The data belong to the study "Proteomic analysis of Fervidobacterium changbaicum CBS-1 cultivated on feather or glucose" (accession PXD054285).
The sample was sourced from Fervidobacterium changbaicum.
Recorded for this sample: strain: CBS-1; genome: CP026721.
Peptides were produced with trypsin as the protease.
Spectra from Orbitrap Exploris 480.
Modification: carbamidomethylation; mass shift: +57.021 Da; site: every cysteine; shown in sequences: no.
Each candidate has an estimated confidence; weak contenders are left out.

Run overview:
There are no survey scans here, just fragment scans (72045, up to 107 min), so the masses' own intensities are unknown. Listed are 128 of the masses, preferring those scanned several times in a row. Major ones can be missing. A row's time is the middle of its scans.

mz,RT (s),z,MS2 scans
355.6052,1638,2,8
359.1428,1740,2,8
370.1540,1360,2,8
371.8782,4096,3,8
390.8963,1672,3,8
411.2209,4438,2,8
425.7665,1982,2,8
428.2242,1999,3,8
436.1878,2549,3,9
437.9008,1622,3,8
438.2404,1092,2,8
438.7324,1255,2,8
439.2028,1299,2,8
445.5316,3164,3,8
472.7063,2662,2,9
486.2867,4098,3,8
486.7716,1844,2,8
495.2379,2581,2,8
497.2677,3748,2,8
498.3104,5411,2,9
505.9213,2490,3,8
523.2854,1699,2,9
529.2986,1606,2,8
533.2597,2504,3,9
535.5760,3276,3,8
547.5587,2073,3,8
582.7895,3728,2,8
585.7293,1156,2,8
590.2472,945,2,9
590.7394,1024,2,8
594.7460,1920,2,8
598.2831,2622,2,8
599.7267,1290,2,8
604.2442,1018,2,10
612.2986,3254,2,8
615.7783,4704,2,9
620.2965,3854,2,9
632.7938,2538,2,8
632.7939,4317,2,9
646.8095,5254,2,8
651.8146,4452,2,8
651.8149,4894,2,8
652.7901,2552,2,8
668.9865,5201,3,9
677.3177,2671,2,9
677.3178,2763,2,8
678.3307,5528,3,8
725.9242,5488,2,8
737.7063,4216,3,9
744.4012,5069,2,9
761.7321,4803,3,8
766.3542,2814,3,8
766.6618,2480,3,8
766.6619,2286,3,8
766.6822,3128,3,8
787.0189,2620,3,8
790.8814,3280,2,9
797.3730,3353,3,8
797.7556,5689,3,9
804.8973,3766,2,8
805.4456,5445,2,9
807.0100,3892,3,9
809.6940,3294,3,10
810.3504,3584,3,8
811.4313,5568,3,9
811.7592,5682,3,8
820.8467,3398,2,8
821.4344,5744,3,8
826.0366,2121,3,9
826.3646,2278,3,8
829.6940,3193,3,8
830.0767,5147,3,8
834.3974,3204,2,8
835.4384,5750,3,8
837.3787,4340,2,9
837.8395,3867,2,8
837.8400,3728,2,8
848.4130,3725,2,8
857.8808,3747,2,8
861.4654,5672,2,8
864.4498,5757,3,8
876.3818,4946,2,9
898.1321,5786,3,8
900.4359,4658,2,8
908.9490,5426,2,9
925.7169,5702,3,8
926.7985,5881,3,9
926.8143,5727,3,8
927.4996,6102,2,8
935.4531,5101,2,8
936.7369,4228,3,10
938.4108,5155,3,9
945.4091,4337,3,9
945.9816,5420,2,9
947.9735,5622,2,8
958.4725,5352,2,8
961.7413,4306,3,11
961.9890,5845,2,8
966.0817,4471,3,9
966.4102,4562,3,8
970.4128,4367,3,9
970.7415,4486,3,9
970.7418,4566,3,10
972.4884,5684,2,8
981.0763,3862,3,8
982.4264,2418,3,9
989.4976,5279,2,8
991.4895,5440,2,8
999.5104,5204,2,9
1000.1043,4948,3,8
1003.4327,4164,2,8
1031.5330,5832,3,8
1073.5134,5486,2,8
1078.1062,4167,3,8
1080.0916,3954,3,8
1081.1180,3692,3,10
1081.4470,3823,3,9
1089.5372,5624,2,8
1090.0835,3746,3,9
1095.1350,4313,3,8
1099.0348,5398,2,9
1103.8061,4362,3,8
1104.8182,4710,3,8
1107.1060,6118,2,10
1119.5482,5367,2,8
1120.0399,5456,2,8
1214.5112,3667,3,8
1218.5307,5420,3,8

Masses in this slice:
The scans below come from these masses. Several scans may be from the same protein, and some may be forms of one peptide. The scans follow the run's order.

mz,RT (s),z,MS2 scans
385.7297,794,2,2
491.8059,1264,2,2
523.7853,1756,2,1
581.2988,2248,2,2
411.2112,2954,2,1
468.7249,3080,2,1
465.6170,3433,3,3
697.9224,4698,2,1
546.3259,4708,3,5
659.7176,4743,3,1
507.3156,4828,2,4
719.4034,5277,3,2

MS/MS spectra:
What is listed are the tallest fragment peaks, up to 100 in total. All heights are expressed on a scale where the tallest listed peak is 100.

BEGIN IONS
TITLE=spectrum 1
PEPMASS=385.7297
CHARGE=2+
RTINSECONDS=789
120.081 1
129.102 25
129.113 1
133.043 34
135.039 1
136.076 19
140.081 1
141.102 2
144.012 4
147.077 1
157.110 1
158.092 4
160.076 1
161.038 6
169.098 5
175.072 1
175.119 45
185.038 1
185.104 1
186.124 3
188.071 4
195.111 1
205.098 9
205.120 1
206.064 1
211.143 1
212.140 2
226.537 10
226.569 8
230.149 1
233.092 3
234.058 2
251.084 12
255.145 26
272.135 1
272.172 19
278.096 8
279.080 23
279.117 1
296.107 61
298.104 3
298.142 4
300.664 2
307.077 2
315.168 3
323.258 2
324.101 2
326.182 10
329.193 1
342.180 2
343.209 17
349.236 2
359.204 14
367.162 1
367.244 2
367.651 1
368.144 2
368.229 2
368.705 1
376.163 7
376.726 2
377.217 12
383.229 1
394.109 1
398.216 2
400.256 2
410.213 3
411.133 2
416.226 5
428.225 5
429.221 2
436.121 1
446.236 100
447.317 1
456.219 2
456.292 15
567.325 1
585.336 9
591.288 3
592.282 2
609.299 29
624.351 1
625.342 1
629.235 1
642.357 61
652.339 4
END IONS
Assigned peaks: 175.119 is y1 +R | 343.209 is y3 +PA | 456.292 is y4 +I | 585.336 is y5 +E | 642.357 is y6 +G | 186.124 is b2 +KG | 315.168 is b3 +E | 157.110 is y1-H2O | 158.092 is y1-NH3 | 326.182 is y3-NH3 | 567.325 is y5-H2O | 624.351 is y6-H2O | 169.098 is b2-NH3 | 298.142 is b3-NH3 | 376.726 is prec-H2O++ | 377.217 is prec-NH3++ | 129.113 is immonium R
Proposed sequence: KGEIPAR
Confidence: fairly high, 95%
Competing matches: n/a

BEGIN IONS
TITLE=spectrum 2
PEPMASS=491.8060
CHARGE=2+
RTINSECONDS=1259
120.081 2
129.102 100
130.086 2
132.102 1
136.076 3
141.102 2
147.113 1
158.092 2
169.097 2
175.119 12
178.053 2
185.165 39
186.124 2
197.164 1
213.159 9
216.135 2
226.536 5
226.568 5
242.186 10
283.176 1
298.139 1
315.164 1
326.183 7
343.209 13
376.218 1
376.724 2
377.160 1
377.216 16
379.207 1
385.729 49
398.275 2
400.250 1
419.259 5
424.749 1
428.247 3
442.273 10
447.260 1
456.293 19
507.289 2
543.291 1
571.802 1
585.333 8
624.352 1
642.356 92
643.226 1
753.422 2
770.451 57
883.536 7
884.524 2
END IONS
Relative to scan 1, this peptide measures about 212.15 Da heavier. Shared peaks include scan 1's y1, y3, y4, y5 and y6. Shifted by that mass: that scan's b2 to 398.275 (b4 here).
Assigned peaks: 175.119 is y1 +R | 343.209 is y3 +PA | 456.293 is y4 +I | 585.333 is y5 +E | 642.356 is y6 +G | 770.451 is y7 +K | 385.729 is y7++ | 883.536 is y8 +L | 442.273 is y8++ | 213.159 is b2 +VL | 398.275 is b4 +KG | 158.092 is y1-NH3 | 326.183 is y3-NH3 | 624.352 is y6-H2O | 753.422 is y7-NH3 | 376.724 is y7-H2O++ | 377.216 is y7-NH3++ | 185.165 is a2 | 141.102 is int PA-CO | 169.097 is int PA | 186.124 is int KG | 242.186 is int LK | 315.164 is int KGE | 428.247 is int LKGE
Proposed sequence: VLKGEIPAR
Confidence: high, 99%
Competing matches: n/a

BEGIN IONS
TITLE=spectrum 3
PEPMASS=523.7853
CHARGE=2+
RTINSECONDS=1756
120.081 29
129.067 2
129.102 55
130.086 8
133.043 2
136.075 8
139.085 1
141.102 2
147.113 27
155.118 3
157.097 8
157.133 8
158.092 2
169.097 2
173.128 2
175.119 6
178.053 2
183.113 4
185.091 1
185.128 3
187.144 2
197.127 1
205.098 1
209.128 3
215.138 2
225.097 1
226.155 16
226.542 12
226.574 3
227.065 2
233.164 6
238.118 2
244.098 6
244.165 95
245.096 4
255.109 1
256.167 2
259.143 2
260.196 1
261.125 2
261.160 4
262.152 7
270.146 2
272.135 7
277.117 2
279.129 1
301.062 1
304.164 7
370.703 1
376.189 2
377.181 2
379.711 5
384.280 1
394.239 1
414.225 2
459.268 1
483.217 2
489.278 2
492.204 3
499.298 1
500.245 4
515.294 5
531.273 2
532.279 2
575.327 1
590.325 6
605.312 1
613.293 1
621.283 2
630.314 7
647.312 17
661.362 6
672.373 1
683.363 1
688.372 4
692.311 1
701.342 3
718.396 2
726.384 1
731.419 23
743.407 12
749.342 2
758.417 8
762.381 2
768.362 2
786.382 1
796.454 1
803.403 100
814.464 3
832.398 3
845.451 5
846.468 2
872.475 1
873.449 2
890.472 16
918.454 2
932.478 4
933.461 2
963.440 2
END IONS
Assigned peaks: 147.113 is y1 +K | 244.165 is y2 +P | 515.294 is y4 +RD | 630.314 is y5 +D | 743.407 is y6 +L | 890.472 is y7 +F | 157.097 is b2 +GV | 304.164 is b3 +F | 532.279 is b5 +LD | 688.372 is b6 +R | 803.403 is b7 +D | 130.086 is y1-NH3 | 226.155 is y2-H2O | 613.293 is y5-NH3 | 726.384 is y6-NH3 | 872.475 is y7-H2O | 873.449 is y7-NH3 | 139.085 is b2-H2O | 786.382 is b7-NH3 | 129.102 is a2 | 233.164 is int FL-CO | 261.160 is int FL | 272.135 is int DR | 500.245 is int LDRD | 120.081 is immonium F
Proposed sequence: GVFLDRDPK
Confidence: high, 99%
Competing matches: n/a

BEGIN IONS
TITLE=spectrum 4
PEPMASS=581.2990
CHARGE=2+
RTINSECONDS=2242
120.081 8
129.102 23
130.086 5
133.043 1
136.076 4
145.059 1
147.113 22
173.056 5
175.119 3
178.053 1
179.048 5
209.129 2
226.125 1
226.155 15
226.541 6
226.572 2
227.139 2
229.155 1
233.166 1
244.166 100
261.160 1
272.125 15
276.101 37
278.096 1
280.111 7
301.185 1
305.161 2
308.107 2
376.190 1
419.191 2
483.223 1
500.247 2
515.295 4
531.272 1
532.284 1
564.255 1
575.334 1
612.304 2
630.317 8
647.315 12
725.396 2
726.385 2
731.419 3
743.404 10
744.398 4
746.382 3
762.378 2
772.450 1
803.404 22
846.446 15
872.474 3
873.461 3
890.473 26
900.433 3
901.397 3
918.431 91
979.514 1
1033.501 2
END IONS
Compared with scan 3, this peptide measures about 115.03 Da heavier. The peaks in common include scan 3's y1, y2, y4, y5, y6 and y7. Moved by the same mass: scan 3's b2 to 272.125 (b3 here), b3 to 419.191 (b4 here), b6 to 803.404 (b7 here), b7 to 918.431 (b8 here).
Assigned peaks: 147.113 is y1 +K | 244.166 is y2 +P | 515.295 is y4 +RD | 630.317 is y5 +D | 743.404 is y6 +L | 890.473 is y7 +F | 173.056 is b2 +DG | 272.125 is b3 +V | 419.191 is b4 +F | 803.404 is b7 +LDR | 918.431 is b8 +D | 129.102 is y1-H2O | 130.086 is y1-NH3 | 226.155 is y2-H2O | 227.139 is y2-NH3 | 612.304 is y5-H2O | 725.396 is y6-H2O | 726.385 is y6-NH3 | 901.397 is b8-NH3 | 145.059 is a2 | 233.166 is int FL-CO | 261.160 is int FL | 500.247 is int LDRD | 532.284 is int FLDR | 120.081 is immonium F
Proposed sequence: DGVFLDRDPK
Confidence: high, 99%
Competing matches: n/a

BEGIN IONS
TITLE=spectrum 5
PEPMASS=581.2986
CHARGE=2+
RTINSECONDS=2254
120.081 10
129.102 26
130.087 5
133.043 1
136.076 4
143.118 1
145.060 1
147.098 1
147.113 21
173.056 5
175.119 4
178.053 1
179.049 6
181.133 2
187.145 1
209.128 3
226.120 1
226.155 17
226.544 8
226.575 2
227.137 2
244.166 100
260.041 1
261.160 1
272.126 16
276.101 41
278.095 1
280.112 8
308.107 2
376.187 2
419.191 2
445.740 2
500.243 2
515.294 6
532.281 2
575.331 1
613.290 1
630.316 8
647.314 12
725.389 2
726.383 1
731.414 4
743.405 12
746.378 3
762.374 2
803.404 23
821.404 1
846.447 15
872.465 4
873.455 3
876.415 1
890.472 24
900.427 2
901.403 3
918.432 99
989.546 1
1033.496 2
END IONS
The same precursor as scan 4 and at about the same time. The peaks in common include that scan's b7, b8, y1, y2, y4, y5, y6 and y7.
Assigned peaks: 147.113 is y1 +K | 244.166 is y2 +P | 515.294 is y4 +RD | 630.316 is y5 +D | 743.405 is y6 +L | 890.472 is y7 +F | 445.740 is y7++ | 989.546 is y8 +V | 173.056 is b2 +DG | 272.126 is b3 +V | 419.191 is b4 +F | 532.281 is b5 +L | 803.404 is b7 +DR | 918.432 is b8 +D | 129.102 is y1-H2O | 130.087 is y1-NH3 | 226.155 is y2-H2O | 227.137 is y2-NH3 | 613.290 is y5-NH3 | 725.389 is y6-H2O | 726.383 is y6-NH3 | 872.465 is y7-H2O | 873.455 is y7-NH3 | 900.427 is b8-H2O | 901.403 is b8-NH3 | 145.060 is a2 | 261.160 is int FL | 376.187 is int FLD | 500.243 is int LDRD | 120.081 is immonium F
Proposed sequence: DGVFLDRDPK
Confidence: high, 99%
Competing matches: n/a

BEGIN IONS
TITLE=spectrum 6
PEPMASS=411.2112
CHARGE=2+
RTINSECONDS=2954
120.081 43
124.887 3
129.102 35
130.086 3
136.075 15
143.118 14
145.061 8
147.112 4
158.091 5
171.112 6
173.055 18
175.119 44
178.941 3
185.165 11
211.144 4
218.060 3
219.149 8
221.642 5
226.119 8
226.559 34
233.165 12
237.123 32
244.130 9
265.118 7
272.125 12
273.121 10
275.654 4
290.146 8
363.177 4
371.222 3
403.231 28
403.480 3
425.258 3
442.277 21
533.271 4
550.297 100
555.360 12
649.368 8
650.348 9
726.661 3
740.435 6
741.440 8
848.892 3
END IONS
Against scan 5, the neutral mass is about 340.17 Da lighter. Shared peaks include scan 5's b2 and b3. Shifted by that mass, divided by the ion's charge: that scan's y4 to 175.119 (y1 here), y5 to 290.146 (y2 here), y6 to 403.231 (y3 here), y7 to 550.297 (y4 here), y7++ to 275.654 (y4++ here).
Assigned peaks: 175.119 is y1 +R | 290.146 is y2 +D | 403.231 is y3 +L | 550.297 is y4 +F | 275.654 is y4++ | 649.368 is y5 +V | 173.055 is b2 +DG | 272.125 is b3 +V | 158.091 is y1-NH3 | 273.121 is y2-NH3 | 533.271 is y4-NH3 | 145.061 is a2 | 244.130 is a3 | 120.081 is immonium F
Proposed sequence: DGVFLDR
Confidence: high, 98%
Competing matches: n/a

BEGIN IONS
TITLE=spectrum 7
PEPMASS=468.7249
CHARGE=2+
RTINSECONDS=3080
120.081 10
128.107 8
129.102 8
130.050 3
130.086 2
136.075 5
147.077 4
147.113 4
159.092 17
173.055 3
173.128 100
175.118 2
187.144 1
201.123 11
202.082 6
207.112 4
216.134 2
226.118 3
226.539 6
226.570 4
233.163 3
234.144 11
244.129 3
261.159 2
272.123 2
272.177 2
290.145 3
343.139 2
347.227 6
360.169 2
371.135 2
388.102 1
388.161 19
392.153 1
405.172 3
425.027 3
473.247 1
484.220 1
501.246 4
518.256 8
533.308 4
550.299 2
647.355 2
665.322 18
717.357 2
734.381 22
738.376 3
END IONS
Compared with scan 6, this peptide measures about 115.03 Da heavier. Shared peaks include that scan's b2 and b3. Shifted by that mass: scan 6's y1 to 290.145 (y2 here), y2 to 405.172 (y3 here), y3 to 518.256 (y4 here), y4 to 665.322 (y5 here).
Assigned peaks: 290.145 is y2 +RD | 405.172 is y3 +D | 518.256 is y4 +L | 665.322 is y5 +F | 173.055 is b2 +DG | 272.123 is b3 +V | 244.129 is a3 | 120.081 is immonium F
Proposed sequence: DGVFLDRD
Confidence: medium, 80%
Competing matches: n/a

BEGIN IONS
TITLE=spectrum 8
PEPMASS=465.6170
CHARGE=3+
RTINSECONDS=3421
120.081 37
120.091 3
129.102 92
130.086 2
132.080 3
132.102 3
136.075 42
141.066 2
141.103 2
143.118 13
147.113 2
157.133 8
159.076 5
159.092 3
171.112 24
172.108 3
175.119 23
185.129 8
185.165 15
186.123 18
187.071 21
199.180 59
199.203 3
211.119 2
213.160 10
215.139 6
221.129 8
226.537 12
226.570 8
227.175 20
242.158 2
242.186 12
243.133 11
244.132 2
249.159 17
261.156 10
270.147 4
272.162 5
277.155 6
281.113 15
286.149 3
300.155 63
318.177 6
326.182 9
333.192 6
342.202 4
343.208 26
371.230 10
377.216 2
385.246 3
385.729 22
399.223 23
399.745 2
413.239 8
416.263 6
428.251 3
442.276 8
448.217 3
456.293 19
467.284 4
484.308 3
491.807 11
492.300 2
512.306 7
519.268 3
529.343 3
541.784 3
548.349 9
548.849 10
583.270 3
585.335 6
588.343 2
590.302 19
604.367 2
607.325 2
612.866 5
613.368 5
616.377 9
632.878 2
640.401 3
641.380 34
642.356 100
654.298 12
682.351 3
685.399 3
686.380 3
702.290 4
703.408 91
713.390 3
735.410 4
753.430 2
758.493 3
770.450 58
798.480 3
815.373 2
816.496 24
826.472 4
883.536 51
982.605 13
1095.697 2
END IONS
Compared with scan 2, the neutral mass is about 412.23 Da heavier. Shared peaks include that scan's y3, y4, y5, y6, y7, y7++, y8 and y8++.
Assigned peaks: 175.119 is y1 +R | 343.208 is y3 +PA | 172.108 is y3++ | 456.293 is y4 +I | 585.335 is y5 +E | 642.356 is y6 +G | 770.450 is y7 +K | 385.729 is y7++ | 883.536 is y8 +L | 442.276 is y8++ | 982.605 is y9 +V | 491.807 is y9++ | 1095.697 is y10 +L | 548.349 is y10++ | 612.866 is y11++ +E | 641.380 is y12++ +G | 171.112 is b2 +IG | 300.155 is b3 +E | 413.239 is b4 +L | 512.306 is b5 +V | 326.182 is y3-NH3 | 753.430 is y7-NH3 | 377.216 is y7-NH3++ | 143.118 is a2 | 272.162 is a3 | 385.246 is a4 | 159.076 is int GE-CO | 185.165 is int LV-CO | 186.123 is int KG | 187.071 is int GE | 213.160 is int LV | 215.139 is int EL-CO | 242.186 is int LK | 243.133 is int EL | 342.202 is int ELV | 399.223 is int GELV | 428.251 is int LKGE | 548.849 is y10++ isotope | 613.368 is y11++ isotope
Proposed sequence: IGELVLKGEIPAR
Confidence: high, 99%
Competing matches: n/a

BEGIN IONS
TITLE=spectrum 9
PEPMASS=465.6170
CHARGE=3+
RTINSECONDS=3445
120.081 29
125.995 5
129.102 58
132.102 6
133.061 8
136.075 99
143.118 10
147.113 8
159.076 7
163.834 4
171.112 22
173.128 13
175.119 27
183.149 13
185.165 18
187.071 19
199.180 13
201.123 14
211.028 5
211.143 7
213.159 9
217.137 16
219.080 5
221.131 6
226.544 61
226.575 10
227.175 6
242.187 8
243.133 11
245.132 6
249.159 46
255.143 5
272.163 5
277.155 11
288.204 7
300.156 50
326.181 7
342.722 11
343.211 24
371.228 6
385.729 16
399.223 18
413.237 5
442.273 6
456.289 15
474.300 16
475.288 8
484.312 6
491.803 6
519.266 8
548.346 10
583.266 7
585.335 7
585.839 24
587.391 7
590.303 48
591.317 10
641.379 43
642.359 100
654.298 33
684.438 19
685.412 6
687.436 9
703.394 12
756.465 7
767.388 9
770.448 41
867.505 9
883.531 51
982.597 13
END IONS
Same precursor as scan 8 and at about the same time. Shared peaks include that scan's y7, y7++, y8, y8++, y9, y9++, y10++ and y12++.
Assigned peaks: 175.119 is y1 +R | 343.211 is y3 +PA | 456.289 is y4 +I | 585.335 is y5 +E | 642.359 is y6 +G | 770.448 is y7 +K | 385.729 is y7++ | 883.531 is y8 +L | 442.273 is y8++ | 982.597 is y9 +V | 491.803 is y9++ | 548.346 is y10++ +L | 641.379 is y12++ +GE | 171.112 is b2 +IG | 300.156 is b3 +E | 413.237 is b4 +L | 326.181 is y3-NH3 | 143.118 is a2 | 272.163 is a3 | 399.223 is int GELV
Proposed sequence: IGELVLKGEIPAR
Confidence: high, 99%
Competing matches: n/a

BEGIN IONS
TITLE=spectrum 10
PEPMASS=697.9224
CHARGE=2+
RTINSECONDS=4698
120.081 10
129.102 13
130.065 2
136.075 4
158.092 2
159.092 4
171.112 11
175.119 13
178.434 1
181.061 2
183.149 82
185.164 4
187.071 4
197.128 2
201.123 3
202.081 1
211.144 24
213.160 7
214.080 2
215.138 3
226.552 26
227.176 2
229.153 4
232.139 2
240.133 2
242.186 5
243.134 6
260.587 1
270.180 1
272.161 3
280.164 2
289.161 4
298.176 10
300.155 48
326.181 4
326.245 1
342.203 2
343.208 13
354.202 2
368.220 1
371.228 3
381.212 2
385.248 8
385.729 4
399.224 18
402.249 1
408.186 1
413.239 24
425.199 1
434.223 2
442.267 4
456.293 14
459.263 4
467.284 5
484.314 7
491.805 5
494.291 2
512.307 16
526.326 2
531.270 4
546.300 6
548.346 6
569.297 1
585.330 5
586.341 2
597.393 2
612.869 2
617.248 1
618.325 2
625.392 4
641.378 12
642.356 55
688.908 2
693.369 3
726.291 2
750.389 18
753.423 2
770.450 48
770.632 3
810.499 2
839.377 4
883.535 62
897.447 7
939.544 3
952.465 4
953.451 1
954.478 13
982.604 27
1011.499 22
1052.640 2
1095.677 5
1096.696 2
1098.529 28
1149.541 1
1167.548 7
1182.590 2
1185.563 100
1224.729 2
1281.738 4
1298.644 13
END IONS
Same neutral mass as scan 8, in a different charge state, but 21 min later. The peaks in common include that scan's y8, y8++, y9, y9++, y10, y10++, y11++ and y12++.
Assigned peaks: 175.119 is y1 +R | 343.208 is y3 +PA | 456.293 is y4 +I | 585.330 is y5 +E | 642.356 is y6 +G | 770.450 is y7 +K | 385.729 is y7++ | 883.535 is y8 +L | 442.267 is y8++ | 982.604 is y9 +V | 491.805 is y9++ | 1095.677 is y10 +L | 548.346 is y10++ | 1224.729 is y11 +E | 612.869 is y11++ | 1281.738 is y12 +G | 641.378 is y12++ | 171.112 is b2 +IG | 300.155 is b3 +E | 413.239 is b4 +L | 512.307 is b5 +V | 625.392 is b6 +L | 810.499 is b8 +KG | 939.544 is b9 +E | 1052.640 is b10 +I | 158.092 is y1-NH3 | 326.181 is y3-NH3 | 753.423 is y7-NH3 | 494.291 is b5-H2O | 272.161 is a3 | 484.314 is a5 | 597.393 is a6 | 688.908 is prec-H2O++ | 183.149 is int IP-CO | 185.164 is int LV-CO | 187.071 is int GE | 211.144 is int IP | 213.160 is int LV | 215.138 is int EL-CO | 242.186 is int LK | 243.134 is int EL | 326.245 is int LVL | 342.203 is int ELV | 399.224 is int GELV
Proposed sequence: IGELVLKGEIPAR
Confidence: high, 99%
Competing matches: n/a

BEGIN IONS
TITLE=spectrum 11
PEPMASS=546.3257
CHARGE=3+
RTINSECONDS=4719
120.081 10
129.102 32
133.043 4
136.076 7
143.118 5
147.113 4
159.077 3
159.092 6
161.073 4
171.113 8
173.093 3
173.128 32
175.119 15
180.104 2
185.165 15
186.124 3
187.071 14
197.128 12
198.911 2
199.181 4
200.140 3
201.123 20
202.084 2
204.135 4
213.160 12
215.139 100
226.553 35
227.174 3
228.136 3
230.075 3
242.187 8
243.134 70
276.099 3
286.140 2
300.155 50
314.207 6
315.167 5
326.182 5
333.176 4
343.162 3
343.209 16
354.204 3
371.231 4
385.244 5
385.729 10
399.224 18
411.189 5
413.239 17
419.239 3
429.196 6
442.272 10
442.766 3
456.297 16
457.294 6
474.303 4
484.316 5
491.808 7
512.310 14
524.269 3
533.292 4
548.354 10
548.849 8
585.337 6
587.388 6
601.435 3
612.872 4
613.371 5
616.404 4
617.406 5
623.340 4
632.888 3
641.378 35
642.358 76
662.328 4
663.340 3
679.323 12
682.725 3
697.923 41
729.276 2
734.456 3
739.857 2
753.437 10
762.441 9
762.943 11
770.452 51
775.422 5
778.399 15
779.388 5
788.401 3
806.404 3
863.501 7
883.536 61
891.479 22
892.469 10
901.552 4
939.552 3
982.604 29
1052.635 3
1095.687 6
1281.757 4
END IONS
Compared with scan 10, this peptide measures about 242.13 Da heavier. Shared peaks include scan 10's y8++, y9, y9++, y10, y10++, y11++, y12 and y12++. Shifted by that mass: that scan's b2 to 413.239 (b4 here), b8 to 1052.635 (b10 here).
Assigned peaks: 175.119 is y1 +R | 343.209 is y3 +PA | 456.297 is y4 +I | 585.337 is y5 +E | 642.358 is y6 +G | 770.452 is y7 +K | 385.729 is y7++ | 883.536 is y8 +L | 442.272 is y8++ | 982.604 is y9 +V | 491.808 is y9++ | 1095.687 is y10 +L | 548.354 is y10++ | 612.872 is y11++ +E | 1281.757 is y12 +G | 641.378 is y12++ | 697.923 is y13++ +I | 762.441 is y14++ +E | 243.134 is b2 +LE | 413.239 is b4 +IG | 1052.635 is b10 | 326.182 is y3-NH3 | 524.269 is b5-H2O | 215.139 is a2 | 385.244 is a4 | 143.118 is int IG-CO | 159.077 is int GE-CO | 171.113 is int IG | 185.165 is int LV-CO | 186.124 is int KG | 187.071 is int GE | 213.160 is int LV | 242.187 is int LK | 300.155 is int EIG | 315.167 is int KGE | 399.224 is int GELV | 429.196 is int EIGE | 613.371 is y11++ isotope | 762.943 is y14++ isotope
Proposed sequence: LEIGELVLKGEIPAR
Confidence: high, 99%
Competing matches: n/a

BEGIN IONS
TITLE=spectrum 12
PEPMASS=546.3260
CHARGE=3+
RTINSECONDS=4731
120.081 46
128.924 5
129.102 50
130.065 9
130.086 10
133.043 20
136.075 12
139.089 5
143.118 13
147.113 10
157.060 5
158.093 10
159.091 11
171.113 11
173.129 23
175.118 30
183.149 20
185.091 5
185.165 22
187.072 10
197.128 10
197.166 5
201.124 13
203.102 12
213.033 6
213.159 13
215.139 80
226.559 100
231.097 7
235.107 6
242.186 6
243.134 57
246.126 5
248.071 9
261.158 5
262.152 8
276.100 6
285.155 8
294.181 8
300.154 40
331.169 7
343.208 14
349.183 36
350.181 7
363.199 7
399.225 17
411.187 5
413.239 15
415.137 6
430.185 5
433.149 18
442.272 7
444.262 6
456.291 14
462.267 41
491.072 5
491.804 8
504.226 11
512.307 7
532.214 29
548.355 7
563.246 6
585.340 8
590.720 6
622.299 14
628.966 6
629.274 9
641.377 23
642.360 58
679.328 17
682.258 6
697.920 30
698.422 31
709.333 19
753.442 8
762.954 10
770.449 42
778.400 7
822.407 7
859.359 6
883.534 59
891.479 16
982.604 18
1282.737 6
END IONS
The same precursor as scan 11 and at about the same time. Recurring here: scan 11's y7, y8, y8++, y9, y9++, y10++, y12++ and y13++.
Assigned peaks: 175.118 is y1 +R | 343.208 is y3 +PA | 456.291 is y4 +I | 585.340 is y5 +E | 642.360 is y6 +G | 770.449 is y7 +K | 883.534 is y8 +L | 442.272 is y8++ | 982.604 is y9 +V | 491.804 is y9++ | 548.355 is y10++ +L | 641.377 is y12++ +GE | 697.920 is y13++ +I | 243.134 is b2 +LE | 413.239 is b4 +IG | 158.093 is y1-NH3 | 753.442 is y14-H2O++ | 215.139 is a2 | 300.154 is int EIG | 399.225 is int GELV | 698.422 is y13++ isotope
Proposed sequence: LEIGELVLKGEIPAR
Confidence: high, 99%
Competing matches: n/a

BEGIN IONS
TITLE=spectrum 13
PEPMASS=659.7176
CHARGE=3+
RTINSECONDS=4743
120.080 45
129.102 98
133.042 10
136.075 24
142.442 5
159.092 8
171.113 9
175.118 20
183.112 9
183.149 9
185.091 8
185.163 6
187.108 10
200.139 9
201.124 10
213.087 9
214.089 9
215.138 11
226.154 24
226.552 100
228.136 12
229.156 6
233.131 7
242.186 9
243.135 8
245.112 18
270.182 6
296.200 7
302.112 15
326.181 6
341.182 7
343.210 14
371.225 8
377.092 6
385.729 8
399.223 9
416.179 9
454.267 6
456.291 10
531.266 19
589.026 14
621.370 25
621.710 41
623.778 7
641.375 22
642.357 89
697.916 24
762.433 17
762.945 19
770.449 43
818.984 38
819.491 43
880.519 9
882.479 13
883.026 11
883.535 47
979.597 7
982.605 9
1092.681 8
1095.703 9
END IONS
Relative to scan 12, the neutral mass is about 340.17 Da heavier. Shared peaks include that scan's y3, y4, y6, y7, y8, y9, y12++ and y13++.
Assigned peaks: 175.118 is y1 +R | 343.210 is y3 +PA | 456.291 is y4 +I | 642.357 is y6 +GE | 770.449 is y7 +K | 385.729 is y7++ | 883.535 is y8 +L | 982.605 is y9 +V | 1095.703 is y10 +L | 641.375 is y12++ +GE | 697.916 is y13++ +I | 762.433 is y14++ +E | 818.984 is y15++ +L | 883.026 is y16++ +K | 589.026 is y16+++ | 621.370 is y17+++ +P | 213.087 is b2 +DP | 341.182 is b3 +K | 454.267 is b4 +L | 326.181 is y3-NH3 | 185.091 is a2 | 399.223 is int GELV | 621.710 is y17+++ isotope | 819.491 is y15++ isotope
Proposed sequence: DPKLEIGELVLKGEIPAR
Confidence: high, 99%
Competing matches: n/a

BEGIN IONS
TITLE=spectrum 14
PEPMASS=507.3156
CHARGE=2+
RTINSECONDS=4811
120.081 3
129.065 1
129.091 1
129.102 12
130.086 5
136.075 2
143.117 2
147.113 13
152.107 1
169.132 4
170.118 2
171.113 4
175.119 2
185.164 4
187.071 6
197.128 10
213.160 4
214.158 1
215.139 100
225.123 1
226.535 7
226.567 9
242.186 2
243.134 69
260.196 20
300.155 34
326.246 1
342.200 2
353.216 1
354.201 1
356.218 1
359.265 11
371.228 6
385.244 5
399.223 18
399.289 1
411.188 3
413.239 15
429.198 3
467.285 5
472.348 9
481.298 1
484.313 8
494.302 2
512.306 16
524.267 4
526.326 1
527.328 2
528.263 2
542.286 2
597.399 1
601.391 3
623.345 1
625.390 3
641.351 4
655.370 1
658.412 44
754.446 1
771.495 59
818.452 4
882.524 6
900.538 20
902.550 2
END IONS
Against scan 11, this peptide measures about 623.34 Da lighter. The peaks in common include scan 11's b2 and b4. Shifted by that mass: scan 11's y7 to 147.113 (y1 here), y8 to 260.196 (y2 here), y9 to 359.265 (y3 here), y10 to 472.348 (y4 here), y12 to 658.412 (y6 here).
Assigned peaks: 147.113 is y1 +K | 260.196 is y2 +L | 359.265 is y3 +V | 472.348 is y4 +L | 601.391 is y5 +E | 658.412 is y6 +G | 771.495 is y7 +I | 900.538 is y8 +E | 243.134 is b2 +LE | 356.218 is b3 +I | 413.239 is b4 +G | 542.286 is b5 +E | 655.370 is b6 +L | 129.102 is y1-H2O | 130.086 is y1-NH3 | 242.186 is y2-H2O | 882.524 is y8-H2O | 225.123 is b2-H2O | 524.267 is b5-H2O | 215.139 is a2 | 385.244 is a4 | 143.117 is int IG-CO | 171.113 is int IG | 185.164 is int LV-CO | 187.071 is int GE | 213.160 is int LV | 300.155 is int EIG | 326.246 is int LVL | 342.200 is int ELV | 399.223 is int GELV | 429.198 is int EIGE
Proposed sequence: LEIGELVLK
Confidence: high, 99%
Competing matches: n/a

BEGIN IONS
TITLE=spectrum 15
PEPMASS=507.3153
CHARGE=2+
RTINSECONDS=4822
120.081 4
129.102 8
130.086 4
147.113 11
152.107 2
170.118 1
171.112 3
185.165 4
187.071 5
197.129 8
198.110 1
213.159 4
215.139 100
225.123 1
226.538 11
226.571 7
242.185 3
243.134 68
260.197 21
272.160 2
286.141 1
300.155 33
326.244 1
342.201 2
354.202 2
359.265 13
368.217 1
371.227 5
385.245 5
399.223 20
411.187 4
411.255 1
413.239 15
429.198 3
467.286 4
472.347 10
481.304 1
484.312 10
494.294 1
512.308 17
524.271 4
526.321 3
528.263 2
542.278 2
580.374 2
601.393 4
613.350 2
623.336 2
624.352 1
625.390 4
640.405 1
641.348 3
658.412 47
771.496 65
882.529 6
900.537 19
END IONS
Same precursor as scan 14 and at about the same time. The peaks in common include scan 14's y1, y2, y3, y4, y5, y6, y7 and y8.
Assigned peaks: 147.113 is y1 +K | 260.197 is y2 +L | 359.265 is y3 +V | 472.347 is y4 +L | 601.393 is y5 +E | 658.412 is y6 +G | 771.496 is y7 +I | 900.537 is y8 +E | 243.134 is b2 +LE | 413.239 is b4 +IG | 542.278 is b5 +E | 129.102 is y1-H2O | 130.086 is y1-NH3 | 242.185 is y2-H2O | 640.405 is y6-H2O | 882.529 is y8-H2O | 225.123 is b2-H2O | 524.271 is b5-H2O | 215.139 is a2 | 385.245 is a4 | 171.112 is int IG | 185.165 is int LV-CO | 187.071 is int GE | 213.159 is int LV | 300.155 is int EIG | 326.244 is int LVL | 342.201 is int ELV | 399.223 is int GELV | 429.198 is int EIGE
Proposed sequence: LEIGELVLK
Confidence: high, 99%
Competing matches: n/a

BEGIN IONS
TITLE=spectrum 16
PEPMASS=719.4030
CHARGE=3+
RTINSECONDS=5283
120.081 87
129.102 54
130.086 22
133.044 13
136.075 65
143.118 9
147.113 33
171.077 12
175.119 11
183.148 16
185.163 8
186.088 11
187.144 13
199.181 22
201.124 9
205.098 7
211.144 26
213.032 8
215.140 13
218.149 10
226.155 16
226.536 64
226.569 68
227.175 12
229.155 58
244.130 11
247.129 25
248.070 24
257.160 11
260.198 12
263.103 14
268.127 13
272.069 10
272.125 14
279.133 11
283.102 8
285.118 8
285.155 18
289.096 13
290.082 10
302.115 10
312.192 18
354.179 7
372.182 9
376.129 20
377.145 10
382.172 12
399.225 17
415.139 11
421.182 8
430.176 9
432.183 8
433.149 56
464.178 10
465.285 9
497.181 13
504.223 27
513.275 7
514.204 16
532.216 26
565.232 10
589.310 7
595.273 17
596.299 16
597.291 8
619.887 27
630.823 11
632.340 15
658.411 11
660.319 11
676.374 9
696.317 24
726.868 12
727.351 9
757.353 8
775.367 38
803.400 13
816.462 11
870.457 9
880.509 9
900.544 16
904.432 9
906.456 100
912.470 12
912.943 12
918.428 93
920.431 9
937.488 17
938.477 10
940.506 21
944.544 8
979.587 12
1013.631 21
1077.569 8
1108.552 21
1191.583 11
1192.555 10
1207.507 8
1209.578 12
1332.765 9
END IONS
Compared with scan 4, this peptide measures about 994.60 Da heavier. Shared peaks include scan 4's b3, b7, b8 and y1.
Assigned peaks: 147.113 is y1 +K | 260.198 is y2 +L | 658.411 is y6 | 900.544 is y8 +EI | 1013.631 is y9 +L | 619.887 is y11++ +PK | 272.125 is b3 +DGV | 803.400 is b7 | 918.428 is b8 +D | 129.102 is y1-H2O | 130.086 is y1-NH3 | 940.506 is b17-NH3++ | 244.130 is a3 | 399.225 is int GELV | 120.081 is immonium F
Proposed sequence: DGVFLDRDPKLEIGELVLK
Confidence: fairly high, 90%
Competing matches: n/a

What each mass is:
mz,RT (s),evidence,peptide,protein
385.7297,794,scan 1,KGEIPAR,Amidohydrolase (A0ABX5QU55)
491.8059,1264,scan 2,VLKGEIPAR,Amidohydrolase (A0ABX5QU55)
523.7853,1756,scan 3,GVFLDRDPK,Amidohydrolase (A0ABX5QU55)
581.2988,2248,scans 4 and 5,DGVFLDRDPK,Amidohydrolase (A0ABX5QU55)
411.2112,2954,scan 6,DGVFLDR,Amidohydrolase (A0ABX5QU55)
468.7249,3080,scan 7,DGVFLDRD (uncertain),"Amidohydrolase (A0ABX5QU55), if the peptide is right"
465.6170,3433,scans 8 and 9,IGELVLKGEIPAR,Amidohydrolase (A0ABX5QU55)
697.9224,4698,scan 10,IGELVLKGEIPAR,Amidohydrolase (A0ABX5QU55)
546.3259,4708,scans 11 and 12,LEIGELVLKGEIPAR,Amidohydrolase (A0ABX5QU55)
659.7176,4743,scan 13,DPKLEIGELVLKGEIPAR,Amidohydrolase (A0ABX5QU55)
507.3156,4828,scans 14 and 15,LEIGELVLK,Amidohydrolase (A0ABX5QU55)
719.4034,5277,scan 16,DGVFLDRDPKLEIGELVLK,Amidohydrolase (A0ABX5QU55)

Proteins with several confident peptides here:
- Scans 1, 2, 3, 4, 5, 6, 8, 9, 10, 11, 12, 13, 14, 15 and 16: 10 peptides of Amidohydrolase (CBS1_09760, A0ABX5QU55). These scans cover residues 197-221 of its 395 residues. Scan 7 may belong here too.